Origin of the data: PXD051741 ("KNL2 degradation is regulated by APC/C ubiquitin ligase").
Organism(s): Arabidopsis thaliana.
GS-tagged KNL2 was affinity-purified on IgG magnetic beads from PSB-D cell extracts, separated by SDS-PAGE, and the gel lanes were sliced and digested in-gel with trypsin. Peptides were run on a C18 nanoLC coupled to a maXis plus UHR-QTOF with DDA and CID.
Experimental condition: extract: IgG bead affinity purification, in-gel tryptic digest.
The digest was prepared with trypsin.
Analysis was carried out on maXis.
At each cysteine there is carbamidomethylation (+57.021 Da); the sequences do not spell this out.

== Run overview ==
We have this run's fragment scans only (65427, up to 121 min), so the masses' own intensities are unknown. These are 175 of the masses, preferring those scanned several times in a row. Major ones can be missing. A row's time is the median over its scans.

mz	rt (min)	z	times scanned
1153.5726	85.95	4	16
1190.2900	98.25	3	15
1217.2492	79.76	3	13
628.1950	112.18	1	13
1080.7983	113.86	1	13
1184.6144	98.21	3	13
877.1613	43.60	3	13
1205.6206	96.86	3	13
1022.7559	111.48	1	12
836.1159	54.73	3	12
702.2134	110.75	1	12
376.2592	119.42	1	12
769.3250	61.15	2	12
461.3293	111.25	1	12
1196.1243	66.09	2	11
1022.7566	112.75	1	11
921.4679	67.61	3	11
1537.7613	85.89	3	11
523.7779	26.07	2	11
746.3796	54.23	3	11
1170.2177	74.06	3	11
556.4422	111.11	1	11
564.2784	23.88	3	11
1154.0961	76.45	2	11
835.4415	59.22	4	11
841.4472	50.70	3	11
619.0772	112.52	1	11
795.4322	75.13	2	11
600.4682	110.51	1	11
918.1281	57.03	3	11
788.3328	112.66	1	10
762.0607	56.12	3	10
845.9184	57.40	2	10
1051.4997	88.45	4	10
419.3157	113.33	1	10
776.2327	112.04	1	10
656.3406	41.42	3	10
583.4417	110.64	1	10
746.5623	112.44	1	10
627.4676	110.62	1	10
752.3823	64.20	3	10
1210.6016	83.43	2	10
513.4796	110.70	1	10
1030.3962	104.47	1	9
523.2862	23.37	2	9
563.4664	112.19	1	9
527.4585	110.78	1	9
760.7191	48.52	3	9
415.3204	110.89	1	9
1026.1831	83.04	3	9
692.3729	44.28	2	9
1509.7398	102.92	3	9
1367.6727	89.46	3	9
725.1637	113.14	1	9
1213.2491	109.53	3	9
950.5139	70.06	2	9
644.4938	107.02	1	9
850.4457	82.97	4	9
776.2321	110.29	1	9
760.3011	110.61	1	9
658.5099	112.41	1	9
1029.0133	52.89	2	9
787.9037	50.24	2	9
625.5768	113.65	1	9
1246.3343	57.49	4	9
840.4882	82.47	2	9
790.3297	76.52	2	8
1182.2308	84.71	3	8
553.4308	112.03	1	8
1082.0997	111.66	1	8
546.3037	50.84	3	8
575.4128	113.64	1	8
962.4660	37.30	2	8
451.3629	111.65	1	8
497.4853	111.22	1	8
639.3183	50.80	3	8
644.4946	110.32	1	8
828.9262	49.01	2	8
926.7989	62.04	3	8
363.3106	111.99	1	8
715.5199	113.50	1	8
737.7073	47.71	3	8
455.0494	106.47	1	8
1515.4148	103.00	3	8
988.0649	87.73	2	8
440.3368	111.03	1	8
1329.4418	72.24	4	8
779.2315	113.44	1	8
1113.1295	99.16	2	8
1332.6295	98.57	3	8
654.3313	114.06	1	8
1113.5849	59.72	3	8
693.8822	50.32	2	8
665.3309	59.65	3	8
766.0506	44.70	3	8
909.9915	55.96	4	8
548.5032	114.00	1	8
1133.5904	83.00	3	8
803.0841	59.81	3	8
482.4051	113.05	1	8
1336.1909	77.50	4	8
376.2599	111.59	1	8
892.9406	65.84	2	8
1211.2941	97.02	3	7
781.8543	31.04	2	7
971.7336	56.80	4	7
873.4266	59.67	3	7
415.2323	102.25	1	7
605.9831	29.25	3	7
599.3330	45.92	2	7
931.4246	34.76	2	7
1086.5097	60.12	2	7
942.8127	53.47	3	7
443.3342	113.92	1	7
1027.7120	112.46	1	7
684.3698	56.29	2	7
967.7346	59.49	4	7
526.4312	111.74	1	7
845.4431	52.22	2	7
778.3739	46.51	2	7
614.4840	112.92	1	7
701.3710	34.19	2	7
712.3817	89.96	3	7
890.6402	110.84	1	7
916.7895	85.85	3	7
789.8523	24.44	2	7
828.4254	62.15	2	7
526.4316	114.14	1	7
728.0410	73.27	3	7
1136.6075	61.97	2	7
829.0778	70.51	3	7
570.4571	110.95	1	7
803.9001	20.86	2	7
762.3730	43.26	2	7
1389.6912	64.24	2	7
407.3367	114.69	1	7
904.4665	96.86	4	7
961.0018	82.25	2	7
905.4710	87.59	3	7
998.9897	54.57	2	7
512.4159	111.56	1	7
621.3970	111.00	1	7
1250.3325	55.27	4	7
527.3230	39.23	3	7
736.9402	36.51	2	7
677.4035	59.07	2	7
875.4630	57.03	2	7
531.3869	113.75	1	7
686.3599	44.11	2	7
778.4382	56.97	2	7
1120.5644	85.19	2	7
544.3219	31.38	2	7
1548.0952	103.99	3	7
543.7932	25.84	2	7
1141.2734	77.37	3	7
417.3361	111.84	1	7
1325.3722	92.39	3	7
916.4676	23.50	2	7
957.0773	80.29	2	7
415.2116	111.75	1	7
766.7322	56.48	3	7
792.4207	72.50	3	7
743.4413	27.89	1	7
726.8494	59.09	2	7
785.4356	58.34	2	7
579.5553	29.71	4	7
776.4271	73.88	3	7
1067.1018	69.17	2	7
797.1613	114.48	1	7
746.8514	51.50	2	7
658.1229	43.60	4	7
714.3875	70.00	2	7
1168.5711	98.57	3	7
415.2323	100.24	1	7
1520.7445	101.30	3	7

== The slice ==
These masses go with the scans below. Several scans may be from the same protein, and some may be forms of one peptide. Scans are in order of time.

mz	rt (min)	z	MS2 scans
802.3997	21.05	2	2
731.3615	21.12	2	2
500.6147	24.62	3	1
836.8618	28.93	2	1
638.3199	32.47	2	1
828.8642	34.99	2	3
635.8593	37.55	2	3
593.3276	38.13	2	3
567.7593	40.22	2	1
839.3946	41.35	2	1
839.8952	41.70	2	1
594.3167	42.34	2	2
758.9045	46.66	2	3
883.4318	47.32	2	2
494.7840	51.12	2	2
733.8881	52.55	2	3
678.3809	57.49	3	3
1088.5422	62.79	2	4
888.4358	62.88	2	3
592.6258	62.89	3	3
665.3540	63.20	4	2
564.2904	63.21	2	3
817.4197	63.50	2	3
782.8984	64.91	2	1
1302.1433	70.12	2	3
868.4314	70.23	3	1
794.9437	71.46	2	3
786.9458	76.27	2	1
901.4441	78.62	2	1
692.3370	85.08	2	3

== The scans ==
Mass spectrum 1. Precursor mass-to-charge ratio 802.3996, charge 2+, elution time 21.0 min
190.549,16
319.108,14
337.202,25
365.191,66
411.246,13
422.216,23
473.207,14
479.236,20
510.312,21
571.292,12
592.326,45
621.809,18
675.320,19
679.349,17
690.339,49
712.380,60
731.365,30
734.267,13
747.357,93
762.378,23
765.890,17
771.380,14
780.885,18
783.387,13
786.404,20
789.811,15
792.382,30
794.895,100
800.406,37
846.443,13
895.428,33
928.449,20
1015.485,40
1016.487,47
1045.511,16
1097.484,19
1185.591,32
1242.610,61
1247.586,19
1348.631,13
First choice: AALTSDAEEKENVAR 0.90
Source protein: Nuclear pore complex protein NUP155 (NUP155, F4HXV6)
Peak identities: y11 1247.586, y12 1348.631, y13++ 731.365, b10 1016.487, y8-NH3++ 479.236

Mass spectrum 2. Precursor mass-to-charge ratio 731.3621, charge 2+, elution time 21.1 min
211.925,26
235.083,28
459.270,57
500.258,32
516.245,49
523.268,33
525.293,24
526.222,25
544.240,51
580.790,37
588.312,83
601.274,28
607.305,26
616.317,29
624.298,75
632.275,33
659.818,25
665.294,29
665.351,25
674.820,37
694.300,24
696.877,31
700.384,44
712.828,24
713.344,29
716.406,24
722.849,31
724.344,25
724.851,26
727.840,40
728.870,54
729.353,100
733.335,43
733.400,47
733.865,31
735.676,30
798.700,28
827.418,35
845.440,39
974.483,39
First choice: LTSDAEEKENVAR 0.99
Source protein: Nuclear pore complex protein NUP155 (NUP155, F4HXV6)
Peak identities: y4 459.270, y5 588.312, y6 716.406, y7 845.440, y8 974.483, y9++ 523.268, y10++ 580.790, y11++ 624.298, y12++ 674.820, prec-NH3++ 722.849

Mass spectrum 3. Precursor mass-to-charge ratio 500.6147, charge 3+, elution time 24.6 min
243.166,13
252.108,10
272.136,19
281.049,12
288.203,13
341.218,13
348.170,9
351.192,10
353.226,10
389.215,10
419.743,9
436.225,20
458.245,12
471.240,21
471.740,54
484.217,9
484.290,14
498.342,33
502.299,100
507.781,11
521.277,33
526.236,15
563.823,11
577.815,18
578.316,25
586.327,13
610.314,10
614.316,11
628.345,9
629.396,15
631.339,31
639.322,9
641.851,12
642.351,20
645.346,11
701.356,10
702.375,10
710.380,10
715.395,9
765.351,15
First choice: RRDDLSQAVLQAK 0.99
Source protein: Nuclear pore complex protein NUP155 (NUP155, F4HXV6)
Peak identities: y6 629.396, b4++ 272.136, b7++ 436.225, b8++ 471.740, b9++ 521.277, b10++ 577.815, b11++ 641.851, b4-NH3 526.236, b5-NH3 639.322, internal VLQ 341.218, b10++ isotope 578.316

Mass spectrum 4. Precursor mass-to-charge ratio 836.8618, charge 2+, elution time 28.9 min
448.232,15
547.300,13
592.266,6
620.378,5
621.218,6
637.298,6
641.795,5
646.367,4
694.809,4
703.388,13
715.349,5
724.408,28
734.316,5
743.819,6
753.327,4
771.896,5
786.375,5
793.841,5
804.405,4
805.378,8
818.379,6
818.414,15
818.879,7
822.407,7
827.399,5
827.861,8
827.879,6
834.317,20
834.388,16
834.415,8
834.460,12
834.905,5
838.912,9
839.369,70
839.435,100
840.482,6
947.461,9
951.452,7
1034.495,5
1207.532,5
First choice: TSSDTM[+15.9949]SEDGVVICR 0.99
Source protein: Nuclear pore complex protein NUP155 (NUP155, F4HXV6)
Peak identities: y3 448.232, y4 547.300, y5 646.367, y6 703.388, y7 818.414, y8 947.461, y9 1034.495, y11++ 641.795, b6-H2O 621.218, prec-H2O++ 827.861

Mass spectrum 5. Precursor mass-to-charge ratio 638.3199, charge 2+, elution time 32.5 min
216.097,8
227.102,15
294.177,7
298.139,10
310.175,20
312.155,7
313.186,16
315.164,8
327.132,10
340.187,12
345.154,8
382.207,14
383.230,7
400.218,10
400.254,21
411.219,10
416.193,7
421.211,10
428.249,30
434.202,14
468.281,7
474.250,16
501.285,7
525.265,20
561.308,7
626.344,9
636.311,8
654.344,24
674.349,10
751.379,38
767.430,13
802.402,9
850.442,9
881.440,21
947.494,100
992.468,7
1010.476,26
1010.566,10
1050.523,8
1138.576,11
First choice: GAAEPVLNAYDR 0.90
Source protein: Nuclear pore complex protein NUP155 (NUP155, F4HXV6)
Peak identities: y6 751.379, y7 850.442, y8 947.494, y8++ 474.250, b6 525.265, internal AEP 298.139

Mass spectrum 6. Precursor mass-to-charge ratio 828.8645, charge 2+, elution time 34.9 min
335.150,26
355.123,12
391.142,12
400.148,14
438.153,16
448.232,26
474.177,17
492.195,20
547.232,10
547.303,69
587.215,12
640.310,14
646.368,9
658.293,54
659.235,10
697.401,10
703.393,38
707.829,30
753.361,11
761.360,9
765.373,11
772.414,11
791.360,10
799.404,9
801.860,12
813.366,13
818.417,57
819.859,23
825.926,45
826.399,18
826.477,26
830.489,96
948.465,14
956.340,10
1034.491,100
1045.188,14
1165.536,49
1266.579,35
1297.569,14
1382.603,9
Compared with scan 4, this peptide measures about 15.99 Da lighter. Shared peaks include scan 4's y3, y4, y5, y6, y7 and y9.
First choice: TSSDTMSEDGVVICR 0.99
Source protein: Nuclear pore complex protein NUP155 (NUP155, F4HXV6)
Peak identities: y2 335.150, y3 448.232, y4 547.303, y5 646.368, y6 703.393, y7 818.417, y9 1034.491, y10 1165.536, y11 1266.579, b4 391.142, b5 492.195, b5-H2O 474.177, prec-H2O++ 819.859

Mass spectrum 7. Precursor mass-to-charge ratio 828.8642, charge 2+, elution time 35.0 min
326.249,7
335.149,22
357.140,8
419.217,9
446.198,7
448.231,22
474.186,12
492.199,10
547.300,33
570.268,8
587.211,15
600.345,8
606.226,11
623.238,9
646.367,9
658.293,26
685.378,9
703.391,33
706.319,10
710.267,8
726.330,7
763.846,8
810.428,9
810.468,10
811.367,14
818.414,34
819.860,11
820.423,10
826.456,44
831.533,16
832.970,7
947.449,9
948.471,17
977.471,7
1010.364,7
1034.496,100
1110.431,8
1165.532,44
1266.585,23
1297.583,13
Same precursor as scan 6 and at about the same time. Shared peaks include scan 6's y3, y4, y5, y6, y7, y9, y10 and y11.
First choice: TSSDTMSEDGVVICR 0.99
Source protein: Nuclear pore complex protein NUP155 (NUP155, F4HXV6)
Peak identities: y2 335.149, y3 448.231, y4 547.300, y5 646.367, y6 703.391, y7 818.414, y8 947.449, y9 1034.496, y10 1165.532, y11 1266.585, b5 492.199, b6 623.238, b7 710.267, b11 1110.431, b5-H2O 474.186, prec-H2O++ 819.860

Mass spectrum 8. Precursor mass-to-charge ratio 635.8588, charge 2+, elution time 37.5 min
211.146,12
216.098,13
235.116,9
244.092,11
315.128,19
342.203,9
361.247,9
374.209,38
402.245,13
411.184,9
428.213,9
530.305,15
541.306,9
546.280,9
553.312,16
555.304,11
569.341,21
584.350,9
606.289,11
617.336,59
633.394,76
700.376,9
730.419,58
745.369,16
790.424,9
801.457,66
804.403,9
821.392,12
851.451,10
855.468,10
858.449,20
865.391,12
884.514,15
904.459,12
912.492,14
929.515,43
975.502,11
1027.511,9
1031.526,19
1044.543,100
First choice: LIDQALSQGGIR 0.99
Source protein: Nuclear pore complex protein NUP155 (NUP155, F4HXV6)
Peak identities: y4 402.245, y5 530.305, y6 617.336, y7 730.419, y8 801.457, y9 929.515, y10 1044.543, b3 342.203, y9-NH3 912.492, y10-NH3 1027.511, internal SQ 216.098, internal DQ 244.092, internal DQA 315.128, internal IDQA 428.213

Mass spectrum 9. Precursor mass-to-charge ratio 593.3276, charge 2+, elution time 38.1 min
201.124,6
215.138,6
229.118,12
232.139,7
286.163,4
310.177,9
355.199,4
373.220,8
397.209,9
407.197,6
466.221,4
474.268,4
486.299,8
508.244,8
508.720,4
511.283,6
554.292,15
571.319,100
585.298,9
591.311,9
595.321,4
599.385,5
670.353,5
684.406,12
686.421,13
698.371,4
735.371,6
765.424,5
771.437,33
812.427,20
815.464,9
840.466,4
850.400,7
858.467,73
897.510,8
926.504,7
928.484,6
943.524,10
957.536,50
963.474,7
First choice: EVVSSLPIEGR 0.99
Source protein: Nuclear pore complex protein NUP155 (NUP155, F4HXV6)
Peak identities: y2 232.139, y4 474.268, y5 571.319, y5++ 286.163, y6 684.406, y7 771.437, y8 858.467, y9 957.536, b2 229.118, y5-NH3 554.292, y8-H2O 840.466, b3-H2O 310.177, b4-H2O 397.209, a2 201.124

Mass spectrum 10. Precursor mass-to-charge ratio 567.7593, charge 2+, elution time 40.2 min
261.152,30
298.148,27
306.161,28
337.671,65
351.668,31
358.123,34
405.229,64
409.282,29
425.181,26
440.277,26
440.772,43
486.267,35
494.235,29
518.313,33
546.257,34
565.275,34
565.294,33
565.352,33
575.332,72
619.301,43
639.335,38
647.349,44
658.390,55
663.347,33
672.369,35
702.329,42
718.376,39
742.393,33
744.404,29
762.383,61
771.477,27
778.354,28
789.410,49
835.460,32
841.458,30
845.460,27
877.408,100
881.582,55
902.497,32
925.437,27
First choice: [+42.0106]-SQDDEIVMR 0.99
Source protein: Nuclear pore complex protein NUP155 (NUP155, F4HXV6)
Peak identities: y2 306.161, y3 405.229, y4 518.313, y5 647.349, y6 762.383, y7 877.408, y8-H2O++ 494.235

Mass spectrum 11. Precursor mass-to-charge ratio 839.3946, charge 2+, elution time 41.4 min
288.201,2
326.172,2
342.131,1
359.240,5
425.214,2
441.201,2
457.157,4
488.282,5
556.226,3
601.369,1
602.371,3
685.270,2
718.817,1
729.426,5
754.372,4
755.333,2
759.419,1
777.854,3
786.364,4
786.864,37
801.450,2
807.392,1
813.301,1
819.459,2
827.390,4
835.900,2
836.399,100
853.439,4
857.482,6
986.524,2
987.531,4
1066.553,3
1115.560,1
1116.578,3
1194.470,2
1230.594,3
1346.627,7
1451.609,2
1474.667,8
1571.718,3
First choice: LISAVM[+15.9949]EYYTGSDGR 0.60
Source protein: Nuclear pore complex protein NUP155 (NUP155, F4HXV6), if the peptide is right
Peak identities: y7 755.333, y10 1194.470, y13 1451.609, prec-CH4SO++ 807.392

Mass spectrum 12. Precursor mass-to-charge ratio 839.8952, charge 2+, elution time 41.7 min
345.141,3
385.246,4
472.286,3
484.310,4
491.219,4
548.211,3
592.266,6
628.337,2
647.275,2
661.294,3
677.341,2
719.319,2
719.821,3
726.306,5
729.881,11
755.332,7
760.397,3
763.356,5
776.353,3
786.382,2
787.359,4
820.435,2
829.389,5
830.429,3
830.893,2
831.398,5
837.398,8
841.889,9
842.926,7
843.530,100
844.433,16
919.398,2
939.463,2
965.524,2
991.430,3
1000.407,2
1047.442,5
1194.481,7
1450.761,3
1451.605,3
First choice: LISAVM[+15.9949]EYYTGSDGR isolated at M+1 0.99
Source protein: Nuclear pore complex protein NUP155 (NUP155, F4HXV6)
Peak identities: y5 491.219, y6 592.266, y7 755.332, y9 1047.442, y10 1194.481, y11++ 647.275, y13 1451.605, y13++ 726.306, b4 385.246, b5 484.310, b7 760.397, prec-NH3++ 830.893, prec-NH3++ isotope 831.398

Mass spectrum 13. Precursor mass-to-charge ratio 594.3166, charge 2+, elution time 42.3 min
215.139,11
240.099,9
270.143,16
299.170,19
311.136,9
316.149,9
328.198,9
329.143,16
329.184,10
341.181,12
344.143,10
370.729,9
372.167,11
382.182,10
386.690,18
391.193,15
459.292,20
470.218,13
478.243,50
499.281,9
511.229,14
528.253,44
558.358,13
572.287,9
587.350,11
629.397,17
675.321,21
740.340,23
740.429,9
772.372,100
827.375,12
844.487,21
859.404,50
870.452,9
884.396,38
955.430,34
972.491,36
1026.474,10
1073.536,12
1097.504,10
First choice: DDLSQAVLQAK 0.90
Source protein: Nuclear pore complex protein NUP155 (NUP155, F4HXV6)
Peak identities: y4 459.292, y5 558.358, y6 629.397, y8 844.487, b3 344.143, y3-H2O 328.198, y3-NH3 329.184, y7-NH3 740.429, a3 316.149
Probable second peptide in the scan: SSLAAEQAAAGSFDTAMR, 3+, precursor 595.28. Ions: y4 478.243, y6 740.340, y7 827.375, y8 884.396, y9 955.430, y11 1097.504

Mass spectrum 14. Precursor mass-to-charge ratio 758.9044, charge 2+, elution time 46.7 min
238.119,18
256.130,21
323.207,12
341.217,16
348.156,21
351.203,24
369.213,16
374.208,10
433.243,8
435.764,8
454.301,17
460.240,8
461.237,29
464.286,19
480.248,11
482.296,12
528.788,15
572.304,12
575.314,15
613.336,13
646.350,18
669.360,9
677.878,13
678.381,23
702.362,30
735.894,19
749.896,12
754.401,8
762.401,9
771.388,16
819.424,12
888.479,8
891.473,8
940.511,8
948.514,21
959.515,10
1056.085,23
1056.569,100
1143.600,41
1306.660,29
First choice: LPYSPAELAATEVR 0.99
Source protein: Nuclear pore complex protein NUP155 (NUP155, F4HXV6)
Peak identities: y5 575.314, y6 646.350, y8 888.479, y9 959.515, y10 1056.569, y10++ 528.788, y11 1143.600, y11++ 572.304, y12 1306.660, y13++ 702.362, b3 374.208, b4 461.237, a4 433.243, prec-H2O++ 749.896, internal SPA-H2O 238.119, internal SPA 256.130, internal PYS 348.156

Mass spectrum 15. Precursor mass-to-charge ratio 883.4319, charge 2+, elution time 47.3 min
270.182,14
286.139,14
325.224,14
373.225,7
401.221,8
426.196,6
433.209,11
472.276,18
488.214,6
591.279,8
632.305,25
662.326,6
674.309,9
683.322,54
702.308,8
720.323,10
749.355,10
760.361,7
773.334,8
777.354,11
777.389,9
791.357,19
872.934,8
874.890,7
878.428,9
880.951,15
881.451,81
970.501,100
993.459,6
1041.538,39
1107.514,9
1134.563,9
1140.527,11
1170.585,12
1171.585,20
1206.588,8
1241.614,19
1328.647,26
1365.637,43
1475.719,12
First choice: IVGMPQFDGSSGLSNTR 0.90
Source protein: Nuclear pore complex protein NUP155 (NUP155, F4HXV6)
Peak identities: y9 878.428, y10 993.459, y11 1140.527, y13 1365.637, y13++ 683.322, y15++ 777.354, b3 270.182, b4 401.221, a4 373.225, internal PQFD 488.214

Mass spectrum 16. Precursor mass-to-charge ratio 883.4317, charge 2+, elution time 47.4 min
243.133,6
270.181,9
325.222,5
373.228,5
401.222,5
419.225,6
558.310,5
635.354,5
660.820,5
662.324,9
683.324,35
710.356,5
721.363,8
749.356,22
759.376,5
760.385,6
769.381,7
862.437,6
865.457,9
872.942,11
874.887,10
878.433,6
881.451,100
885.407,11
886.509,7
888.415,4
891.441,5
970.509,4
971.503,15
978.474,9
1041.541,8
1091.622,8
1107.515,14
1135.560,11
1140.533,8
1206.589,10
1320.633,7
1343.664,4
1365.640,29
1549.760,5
The same precursor as scan 15 and at about the same time. Shared peaks include that scan's b3, b4, y9, y11, y13 and y13++.
First choice: IVGMPQFDGSSGLSNTR 0.90
Source protein: Nuclear pore complex protein NUP155 (NUP155, F4HXV6)
Peak identities: y9 878.433, y11 1140.533, y13 1365.640, y13++ 683.324, b3 270.181, b4 401.222, a4 373.228

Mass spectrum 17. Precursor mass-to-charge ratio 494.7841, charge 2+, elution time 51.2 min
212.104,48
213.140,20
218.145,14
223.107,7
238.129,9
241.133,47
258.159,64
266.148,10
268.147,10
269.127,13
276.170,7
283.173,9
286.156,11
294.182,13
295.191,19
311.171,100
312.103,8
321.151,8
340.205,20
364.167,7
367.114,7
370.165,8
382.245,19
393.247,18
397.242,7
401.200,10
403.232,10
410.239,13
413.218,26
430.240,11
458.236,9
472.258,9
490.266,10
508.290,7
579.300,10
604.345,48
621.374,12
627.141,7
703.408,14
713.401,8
First choice: WVVPNVFK 0.95
Source protein: Nuclear pore complex protein NUP155 (NUP155, F4HXV6)
Peak identities: y2 294.182, y3 393.247, y5 604.345, y6 703.408, b2 286.156, y2-H2O 276.170, y4-NH3 490.266, b2-H2O 268.147, b5-NH3 579.300, a2 258.159, internal VPN 311.171, internal VVPN 410.239, internal PNVF 458.236

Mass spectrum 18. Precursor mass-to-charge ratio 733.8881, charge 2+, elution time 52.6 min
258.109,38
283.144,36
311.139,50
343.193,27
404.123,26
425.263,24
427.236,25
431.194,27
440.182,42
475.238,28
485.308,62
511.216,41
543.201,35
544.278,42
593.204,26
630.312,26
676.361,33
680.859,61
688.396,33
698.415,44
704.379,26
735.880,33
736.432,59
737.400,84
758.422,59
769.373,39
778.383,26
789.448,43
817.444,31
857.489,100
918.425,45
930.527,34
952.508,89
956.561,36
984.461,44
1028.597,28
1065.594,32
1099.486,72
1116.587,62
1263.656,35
First choice: FYEAVVCLPLQK 0.99
Source protein: Nuclear pore complex protein NUP155 (NUP155, F4HXV6)
Peak identities: y4 485.308, y6 758.422, y7 857.489, y8 956.561, b2 311.139, b3 440.182, b4 511.216, a2 283.144

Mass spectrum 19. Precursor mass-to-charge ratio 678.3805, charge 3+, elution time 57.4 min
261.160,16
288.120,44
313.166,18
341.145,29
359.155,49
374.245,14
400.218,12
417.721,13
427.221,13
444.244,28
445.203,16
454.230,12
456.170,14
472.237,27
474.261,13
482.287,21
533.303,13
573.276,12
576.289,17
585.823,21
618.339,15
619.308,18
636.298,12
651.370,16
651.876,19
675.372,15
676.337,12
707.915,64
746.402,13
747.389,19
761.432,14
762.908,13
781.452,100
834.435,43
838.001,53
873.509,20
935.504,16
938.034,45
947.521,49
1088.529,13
First choice: SAEALFLLQLLSQHHVAR 0.99
Source protein: Nuclear pore complex protein NUP155 (NUP155, F4HXV6)
Peak identities: y4 482.287, y6 747.389, y7 834.435, y7++ 417.721, y8 947.521, y8++ 474.261, y11++ 651.370, y12++ 707.915, y13++ 781.452, y14++ 838.001, y15++ 873.509, y16++ 938.034, b3 288.120, b4 359.155, b5 472.237, b6 619.308, y10-H2O++ 585.823, b4-H2O 341.145, b5-H2O 454.230, a5 444.244, internal LF 261.160, internal LFL 374.245, y11++ isotope 651.876

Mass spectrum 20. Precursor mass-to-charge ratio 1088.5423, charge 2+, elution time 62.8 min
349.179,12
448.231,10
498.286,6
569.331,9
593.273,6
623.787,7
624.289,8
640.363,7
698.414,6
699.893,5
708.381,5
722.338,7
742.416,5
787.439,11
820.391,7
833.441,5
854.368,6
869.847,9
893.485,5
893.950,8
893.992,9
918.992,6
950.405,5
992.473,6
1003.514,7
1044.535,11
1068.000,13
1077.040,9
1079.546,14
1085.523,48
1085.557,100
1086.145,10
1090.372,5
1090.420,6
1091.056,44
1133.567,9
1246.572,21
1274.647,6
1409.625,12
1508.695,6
First choice: LLGDVAAFTDEPAEAVDLSSR 0.90
Source protein: Probable phosphoinositide phosphatase SAC9 (SAC9, Q7XZU0)
Peak identities: y3 349.179, y10 1044.535, b5 498.286, b6 569.331, b7 640.363, b8 787.439, b10 1003.514, prec-H2O++ 1079.546

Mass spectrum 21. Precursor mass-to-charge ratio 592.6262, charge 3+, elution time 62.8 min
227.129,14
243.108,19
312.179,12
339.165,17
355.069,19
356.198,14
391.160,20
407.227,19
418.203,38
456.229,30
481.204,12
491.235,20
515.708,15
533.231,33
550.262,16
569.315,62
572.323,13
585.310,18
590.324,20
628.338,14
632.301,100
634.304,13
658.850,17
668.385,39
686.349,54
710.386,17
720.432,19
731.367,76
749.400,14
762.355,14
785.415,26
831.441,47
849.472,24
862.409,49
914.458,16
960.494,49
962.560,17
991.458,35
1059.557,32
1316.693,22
First choice: FGAVDPVVEMVVDNER 0.90
Source protein: Nuclear pore complex protein NUP155 (NUP155, F4HXV6)
Peak identities: y3 418.203, y4 533.231, y5 632.301, y6 731.367, y7 862.409, y8 991.458, b7 686.349, b8 785.415, b9 914.458

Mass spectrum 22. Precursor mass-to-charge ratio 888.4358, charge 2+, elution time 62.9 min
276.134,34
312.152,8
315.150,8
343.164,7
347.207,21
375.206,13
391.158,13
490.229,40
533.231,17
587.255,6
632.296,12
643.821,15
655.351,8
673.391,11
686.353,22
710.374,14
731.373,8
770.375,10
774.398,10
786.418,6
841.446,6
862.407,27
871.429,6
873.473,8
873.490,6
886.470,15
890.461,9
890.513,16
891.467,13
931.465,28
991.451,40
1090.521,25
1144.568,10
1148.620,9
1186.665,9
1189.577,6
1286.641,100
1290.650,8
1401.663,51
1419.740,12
Same neutral mass as scan 21, at another charge and at about the same time. The peaks in common include scan 21's b7, y4, y5, y6, y7 and y8.
First choice: FGAVDPVVEMVVDNER 0.99
Source protein: Nuclear pore complex protein NUP155 (NUP155, F4HXV6)
Peak identities: y4 533.231, y5 632.296, y6 731.373, y7 862.407, y8 991.451, y9 1090.521, y10 1189.577, y11 1286.641, y11++ 643.821, y12 1401.663, b3 276.134, b4 375.206, b5 490.229, b7 686.353, b11 1144.568, a4 347.207, internal VDP 312.152, internal PVVEMV 655.351

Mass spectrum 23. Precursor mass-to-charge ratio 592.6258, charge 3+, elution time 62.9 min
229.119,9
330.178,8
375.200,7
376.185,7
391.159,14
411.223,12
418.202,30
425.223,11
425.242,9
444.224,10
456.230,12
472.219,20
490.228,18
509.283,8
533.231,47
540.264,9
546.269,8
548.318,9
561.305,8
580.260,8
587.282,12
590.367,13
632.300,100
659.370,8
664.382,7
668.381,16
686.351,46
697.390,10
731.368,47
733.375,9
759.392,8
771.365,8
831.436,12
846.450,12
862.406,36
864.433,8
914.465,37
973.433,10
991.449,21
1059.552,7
Same precursor as scan 21 and at about the same time. The peaks in common include scan 21's b7, b9, y3, y4, y5, y6, y7 and y8.
First choice: FGAVDPVVEMVVDNER 0.99
Source protein: Nuclear pore complex protein NUP155 (NUP155, F4HXV6)
Peak identities: y3 418.202, y4 533.231, y5 632.300, y6 731.368, y7 862.406, y8 991.449, b4 375.200, b5 490.228, b6 587.282, b7 686.351, b9 914.465, y8-H2O 973.433, b5-H2O 472.219, internal VE 229.119, internal VDPV 411.223, internal PVVE 425.242

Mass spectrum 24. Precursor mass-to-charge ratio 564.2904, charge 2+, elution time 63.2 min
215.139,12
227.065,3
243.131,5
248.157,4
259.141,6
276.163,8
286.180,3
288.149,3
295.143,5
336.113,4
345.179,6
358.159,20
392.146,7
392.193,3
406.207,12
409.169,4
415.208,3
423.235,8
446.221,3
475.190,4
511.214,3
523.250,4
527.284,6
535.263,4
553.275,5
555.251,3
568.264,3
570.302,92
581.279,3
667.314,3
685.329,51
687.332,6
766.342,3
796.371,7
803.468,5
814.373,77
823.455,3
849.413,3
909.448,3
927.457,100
First choice: SLLEDFFTR 0.99
Source protein: Nuclear pore complex protein NUP155 (NUP155, F4HXV6)
Peak identities: y3 423.235, y4 570.302, y5 685.329, y6 814.373, y7 927.457, y2-NH3 259.141, y3-NH3 406.207, y4-NH3 553.275, y5-H2O 667.314, y7-H2O 909.448, b6-H2O 687.332, internal FF 295.143, internal LED 358.159, internal EDF 392.146

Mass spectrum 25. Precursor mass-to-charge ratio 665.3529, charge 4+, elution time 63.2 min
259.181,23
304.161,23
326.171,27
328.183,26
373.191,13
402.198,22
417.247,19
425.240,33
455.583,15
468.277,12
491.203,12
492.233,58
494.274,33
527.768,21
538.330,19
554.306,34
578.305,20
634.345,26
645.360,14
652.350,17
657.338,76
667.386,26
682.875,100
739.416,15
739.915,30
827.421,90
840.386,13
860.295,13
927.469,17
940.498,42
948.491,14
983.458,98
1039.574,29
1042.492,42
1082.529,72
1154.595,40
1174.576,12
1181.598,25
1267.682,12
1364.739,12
First choice: VGSHIYPGDGVVLPLDVLCLHLER 0.90
Source protein: Nuclear pore complex protein NUP155 (NUP155, F4HXV6)
Peak identities: y2 304.161, y3 417.247, y4 554.306, y5 667.386, y6 827.421, y7 940.498, y8 1039.574, y9 1154.595, y10 1267.682, y10++ 634.345, y11 1364.739, y11++ 682.875, y11+++ 455.583, y12++ 739.416, b5 494.274, b6 657.338, b10 983.458, b10++ 492.233, b11 1082.529, b12 1181.598, internal PLD 326.171, internal VLC 373.191, internal PLDV 425.240

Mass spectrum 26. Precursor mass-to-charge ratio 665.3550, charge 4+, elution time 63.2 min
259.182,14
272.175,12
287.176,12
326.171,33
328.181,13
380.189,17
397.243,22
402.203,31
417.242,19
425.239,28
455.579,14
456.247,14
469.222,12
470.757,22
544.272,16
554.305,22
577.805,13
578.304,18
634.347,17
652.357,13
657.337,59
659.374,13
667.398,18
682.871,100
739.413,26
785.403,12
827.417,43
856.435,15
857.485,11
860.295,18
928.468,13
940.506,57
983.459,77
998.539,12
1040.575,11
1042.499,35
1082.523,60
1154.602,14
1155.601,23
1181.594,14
Same precursor as scan 25 and at about the same time. Recurring here: scan 25's y5, y6, y7, y9, y10++, y11++, y11+++ and y12++.
First choice: VGSHIYPGDGVVLPLDVLCLHLER 0.99
Source protein: Nuclear pore complex protein NUP155 (NUP155, F4HXV6)
Peak identities: y3 417.242, y4 554.305, y5 667.398, y6 827.417, y7 940.506, y7++ 470.757, y9 1154.602, y9++ 577.805, y10++ 634.347, y11++ 682.871, y11+++ 455.579, y12++ 739.413, b6 657.337, b10 983.459, b11 1082.523, b12 1181.594, internal PLD 326.171, internal PLDV 425.239, y9++ isotope 578.304

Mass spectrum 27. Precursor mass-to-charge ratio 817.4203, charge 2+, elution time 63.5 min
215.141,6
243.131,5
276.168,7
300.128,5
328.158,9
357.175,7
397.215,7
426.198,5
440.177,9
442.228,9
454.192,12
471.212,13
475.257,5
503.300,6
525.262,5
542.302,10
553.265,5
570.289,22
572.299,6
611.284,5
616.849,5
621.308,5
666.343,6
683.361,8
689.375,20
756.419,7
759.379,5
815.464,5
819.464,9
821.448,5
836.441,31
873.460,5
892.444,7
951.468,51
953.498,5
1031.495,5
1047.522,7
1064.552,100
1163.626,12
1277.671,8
First choice: LENNVIDFWNITR 0.99
Source protein: Probable phosphoinositide phosphatase SAC9 (SAC9, Q7XZU0)
Peak identities: y2 276.168, y4 503.300, y5 689.375, y6 836.441, y7 951.468, y8 1064.552, y9 1163.626, y10 1277.671, b2 243.131, b3 357.175, b4 471.212, b5 570.289, b6 683.361, y8-NH3 1047.522, b4-NH3 454.192, b5-NH3 553.265, b6-NH3 666.343, a2 215.141, internal NVID 442.228, internal VIDF 475.257

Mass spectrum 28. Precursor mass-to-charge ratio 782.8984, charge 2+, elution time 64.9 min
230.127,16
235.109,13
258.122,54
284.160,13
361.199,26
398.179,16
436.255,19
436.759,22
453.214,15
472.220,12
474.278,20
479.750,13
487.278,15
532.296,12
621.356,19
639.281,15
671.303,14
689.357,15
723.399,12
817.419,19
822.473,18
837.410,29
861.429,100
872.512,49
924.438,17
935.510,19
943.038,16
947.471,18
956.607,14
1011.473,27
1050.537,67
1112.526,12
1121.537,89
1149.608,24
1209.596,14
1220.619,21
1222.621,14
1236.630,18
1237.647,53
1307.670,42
First choice: AWASVDNSLFLWR 0.99
Source protein: Nuclear pore complex protein NUP155 (NUP155, F4HXV6)
Peak identities: y2 361.199, y3 474.278, y4 621.356, y7 935.510, y8 1050.537, y9 1149.608, y10 1236.630, y11 1307.670, b2 258.122, b4-H2O 398.179, a2 230.127

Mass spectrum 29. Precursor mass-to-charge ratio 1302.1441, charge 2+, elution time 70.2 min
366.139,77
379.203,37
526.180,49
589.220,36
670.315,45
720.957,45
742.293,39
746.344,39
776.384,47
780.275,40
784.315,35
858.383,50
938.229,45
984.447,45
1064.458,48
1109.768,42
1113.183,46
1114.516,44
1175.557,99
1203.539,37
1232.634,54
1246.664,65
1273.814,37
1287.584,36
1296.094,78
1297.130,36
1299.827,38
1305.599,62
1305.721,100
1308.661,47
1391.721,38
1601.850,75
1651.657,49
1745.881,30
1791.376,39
First choice: NASNSDGLVGSAQGVSDSGLLDLLEGK 0.60
Source protein: Nuclear pore complex protein NUP155 (NUP155, F4HXV6), if the peptide is right
Peak identities: y12 1246.664, y16 1601.850, y18 1745.881, b6 589.220, b9 858.383, b8-NH3 742.293, b11-H2O 984.447

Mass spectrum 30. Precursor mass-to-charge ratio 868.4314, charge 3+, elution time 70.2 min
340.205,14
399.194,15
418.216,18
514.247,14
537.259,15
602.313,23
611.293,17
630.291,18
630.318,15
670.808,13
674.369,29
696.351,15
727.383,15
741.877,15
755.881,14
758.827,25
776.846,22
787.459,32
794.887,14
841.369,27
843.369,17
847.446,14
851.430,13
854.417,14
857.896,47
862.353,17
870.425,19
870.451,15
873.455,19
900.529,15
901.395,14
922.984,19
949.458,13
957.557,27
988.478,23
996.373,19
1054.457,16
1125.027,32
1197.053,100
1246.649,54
First choice: NASNSDGLVGSAQGVSDSGLLDLLEGK 0.90
Source protein: Nuclear pore complex protein NUP155 (NUP155, F4HXV6)
Peak identities: y6 674.369, y7 787.459, y8 900.529, y9 957.557, y12 1246.649, y18++ 873.455, y19++ 922.984, b9-NH3 841.369

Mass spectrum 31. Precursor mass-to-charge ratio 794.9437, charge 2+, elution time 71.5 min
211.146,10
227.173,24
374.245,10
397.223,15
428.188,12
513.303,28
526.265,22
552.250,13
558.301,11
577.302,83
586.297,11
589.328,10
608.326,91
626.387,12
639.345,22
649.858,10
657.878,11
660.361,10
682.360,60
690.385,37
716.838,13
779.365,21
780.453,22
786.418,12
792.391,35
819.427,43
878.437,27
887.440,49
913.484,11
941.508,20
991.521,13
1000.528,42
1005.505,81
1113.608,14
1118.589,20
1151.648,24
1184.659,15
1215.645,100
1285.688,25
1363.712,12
First choice: LLFPLWELPVM[+15.9949]SK 0.99
Source protein: Nuclear pore complex protein NUP155 (NUP155, F4HXV6)
Peak identities: y5 577.302, y6 690.385, y7 819.427, y8 1005.505, y9 1118.589, y10 1215.645, y10++ 608.326, b2 227.173, b3 374.245, y5-CH4SO 513.303, y6-CH4SO 626.387, y8-CH4SO 941.508, y10-CH4SO 1151.648, internal PL 211.146, internal PLW 397.223, internal PLWE 526.265
Probable second peptide in the scan: WNTALIGLMTYFR, 2+, precursor 793.41. Ions: b5 586.297, y7 887.440, b9 1000.528, y9 1113.608, y11 1285.688

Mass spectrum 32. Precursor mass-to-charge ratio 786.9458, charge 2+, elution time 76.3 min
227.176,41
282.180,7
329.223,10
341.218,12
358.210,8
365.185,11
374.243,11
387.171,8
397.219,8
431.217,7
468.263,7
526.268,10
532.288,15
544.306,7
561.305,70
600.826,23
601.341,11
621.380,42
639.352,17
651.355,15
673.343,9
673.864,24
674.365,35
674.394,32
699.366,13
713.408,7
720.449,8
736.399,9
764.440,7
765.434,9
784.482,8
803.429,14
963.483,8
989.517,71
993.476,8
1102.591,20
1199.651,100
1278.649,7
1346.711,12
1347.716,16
Against scan 31, this peptide measures about 16.00 Da lighter. The peaks in common include scan 31's b2 and b3. Moved by the same mass: scan 31's y5 to 561.305, y6 to 674.394, y7 to 803.429, y8 to 989.517, y9 to 1102.591.
First choice: LLFPLWELPVMSK 0.99
Source protein: Nuclear pore complex protein NUP155 (NUP155, F4HXV6)
Peak identities: y3 365.185, y5 561.305, y6 674.394, y7 803.429, y8 989.517, y9 1102.591, y10 1199.651, y11 1346.711, y11++ 673.864, b2 227.176, b3 374.243, internal LFP 358.210, internal PLWE 526.268, internal PLWEL 639.352, internal PLWELP 736.399, y11++ isotope 674.365, y11 isotope 1347.716

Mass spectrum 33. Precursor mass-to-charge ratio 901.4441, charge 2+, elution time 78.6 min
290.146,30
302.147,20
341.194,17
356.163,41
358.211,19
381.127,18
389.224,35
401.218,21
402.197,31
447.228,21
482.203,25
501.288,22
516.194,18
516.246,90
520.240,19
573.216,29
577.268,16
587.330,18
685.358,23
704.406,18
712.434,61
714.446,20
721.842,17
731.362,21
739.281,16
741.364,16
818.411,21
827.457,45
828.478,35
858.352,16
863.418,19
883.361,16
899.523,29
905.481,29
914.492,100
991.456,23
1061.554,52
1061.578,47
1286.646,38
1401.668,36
First choice: [+26.0157]-FGAVDPVVEMVVDNER 0.40
Source protein: Nuclear pore complex protein NUP155 (NUP155, F4HXV6), if the peptide is right
Peak identities: y6 731.362, y8 991.456, y11 1286.646, y12 1401.668, b3 302.147, b4 401.218, b5 516.246

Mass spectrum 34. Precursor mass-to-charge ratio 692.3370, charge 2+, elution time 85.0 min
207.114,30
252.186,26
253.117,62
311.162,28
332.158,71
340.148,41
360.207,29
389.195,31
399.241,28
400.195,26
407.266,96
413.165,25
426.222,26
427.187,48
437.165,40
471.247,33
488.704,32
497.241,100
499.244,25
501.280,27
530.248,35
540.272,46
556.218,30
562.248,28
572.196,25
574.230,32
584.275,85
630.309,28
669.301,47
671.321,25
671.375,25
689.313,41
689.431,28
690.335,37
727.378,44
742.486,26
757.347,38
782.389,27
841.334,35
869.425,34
First choice: ELDESLLSPFSF 0.90
Source protein: Nuclear pore complex protein NUP155 (NUP155, F4HXV6)
Peak identities: y2 253.117, y3 400.195, y4 497.241, y5 584.275, b5 574.230, b3-H2O 340.148, b5-H2O 556.218, b6-H2O 669.301, b7-H2O 782.389, b8-H2O 869.425

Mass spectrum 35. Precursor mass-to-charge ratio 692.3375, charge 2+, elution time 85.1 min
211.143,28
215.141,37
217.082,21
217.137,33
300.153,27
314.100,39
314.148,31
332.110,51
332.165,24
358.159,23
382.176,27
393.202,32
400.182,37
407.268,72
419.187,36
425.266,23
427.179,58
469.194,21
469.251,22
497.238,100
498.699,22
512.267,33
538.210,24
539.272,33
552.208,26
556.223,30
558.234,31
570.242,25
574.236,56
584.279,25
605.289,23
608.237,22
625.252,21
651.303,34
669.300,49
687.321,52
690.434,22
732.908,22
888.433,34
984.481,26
Same precursor as scan 34 and at about the same time. Shared peaks include scan 34's b5, y4 and y5.
First choice: ELDESLLSPFSF 0.99
Source protein: Nuclear pore complex protein NUP155 (NUP155, F4HXV6)
Peak identities: y3 400.182, y4 497.238, y5 584.279, b3 358.159, b5 574.236, b6 687.321, b9 984.481, y3-H2O 382.176, b4-H2O 469.194, b5-H2O 556.223, b6-H2O 669.300, a2 215.141, internal DES 332.110

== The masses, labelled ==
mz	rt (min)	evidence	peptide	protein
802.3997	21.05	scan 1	AALTSDAEEKENVAR	NUP155
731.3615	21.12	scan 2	LTSDAEEKENVAR	NUP155
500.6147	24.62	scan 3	RRDDLSQAVLQAK	NUP155
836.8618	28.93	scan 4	TSSDTM[+15.9949]SEDGVVICR	NUP155
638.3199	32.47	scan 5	GAAEPVLNAYDR	NUP155
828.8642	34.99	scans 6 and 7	TSSDTMSEDGVVICR	NUP155
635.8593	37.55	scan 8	LIDQALSQGGIR	NUP155
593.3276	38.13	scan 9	EVVSSLPIEGR	NUP155
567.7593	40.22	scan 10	[+42.0106]-SQDDEIVMR	NUP155
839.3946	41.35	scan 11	LISAVM[+15.9949]EYYTGSDGR (uncertain)	NUP155, if the peptide is right
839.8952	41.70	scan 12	LISAVM[+15.9949]EYYTGSDGR isolated at M+1	NUP155
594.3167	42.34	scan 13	DDLSQAVLQAK	NUP155
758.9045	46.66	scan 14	LPYSPAELAATEVR	NUP155
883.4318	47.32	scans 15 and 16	IVGMPQFDGSSGLSNTR	NUP155
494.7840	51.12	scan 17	WVVPNVFK	NUP155
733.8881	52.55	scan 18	FYEAVVCLPLQK	NUP155
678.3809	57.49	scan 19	SAEALFLLQLLSQHHVAR	NUP155
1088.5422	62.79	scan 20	LLGDVAAFTDEPAEAVDLSSR	SAC9
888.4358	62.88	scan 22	FGAVDPVVEMVVDNER	NUP155
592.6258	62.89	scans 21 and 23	FGAVDPVVEMVVDNER	NUP155
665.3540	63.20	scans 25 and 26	VGSHIYPGDGVVLPLDVLCLHLER	NUP155
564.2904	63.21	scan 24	SLLEDFFTR	NUP155
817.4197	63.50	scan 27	LENNVIDFWNITR	SAC9
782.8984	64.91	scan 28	AWASVDNSLFLWR	NUP155
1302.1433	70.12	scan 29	NASNSDGLVGSAQGVSDSGLLDLLEGK (uncertain)	NUP155, if the peptide is right
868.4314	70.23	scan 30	NASNSDGLVGSAQGVSDSGLLDLLEGK	NUP155
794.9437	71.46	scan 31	LLFPLWELPVM[+15.9949]SK	NUP155
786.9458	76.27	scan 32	LLFPLWELPVMSK	NUP155
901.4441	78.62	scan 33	[+26.0157]-FGAVDPVVEMVVDNER (only a guess)	NUP155, if the peptide is right
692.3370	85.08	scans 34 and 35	ELDESLLSPFSF	NUP155

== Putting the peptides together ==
- Scans 1, 2, 3, 4, 5, 6, 7, 8, 9, 10, 12, 13, 14, 15, 16, 17, 18, 19, 21, 22, 23, 24, 25, 26, 28, 30, 31, 32, 34 and 35: 22 peptides of Nuclear pore complex protein NUP155 (NUP155, F4HXV6). These scans cover residues 2-10, 94-106, 241-264, 465-475, 566-574, 615-631, 664-676, 678-692, 772-785, 797-814, 848-862, 897-911, 938-949, 1128-1167, 1274-1285, 1294-1317, 1344-1355 and 1453-1464 of its 1464 residues. Scans 11, 29 and 33 may belong here too.
- Scans 20 and 27: 2 peptides of Probable phosphoinositide phosphatase SAC9 (SAC9, Q7XZU0). These scans cover residues 1060-1072 and 1576-1596 of its 1630 residues.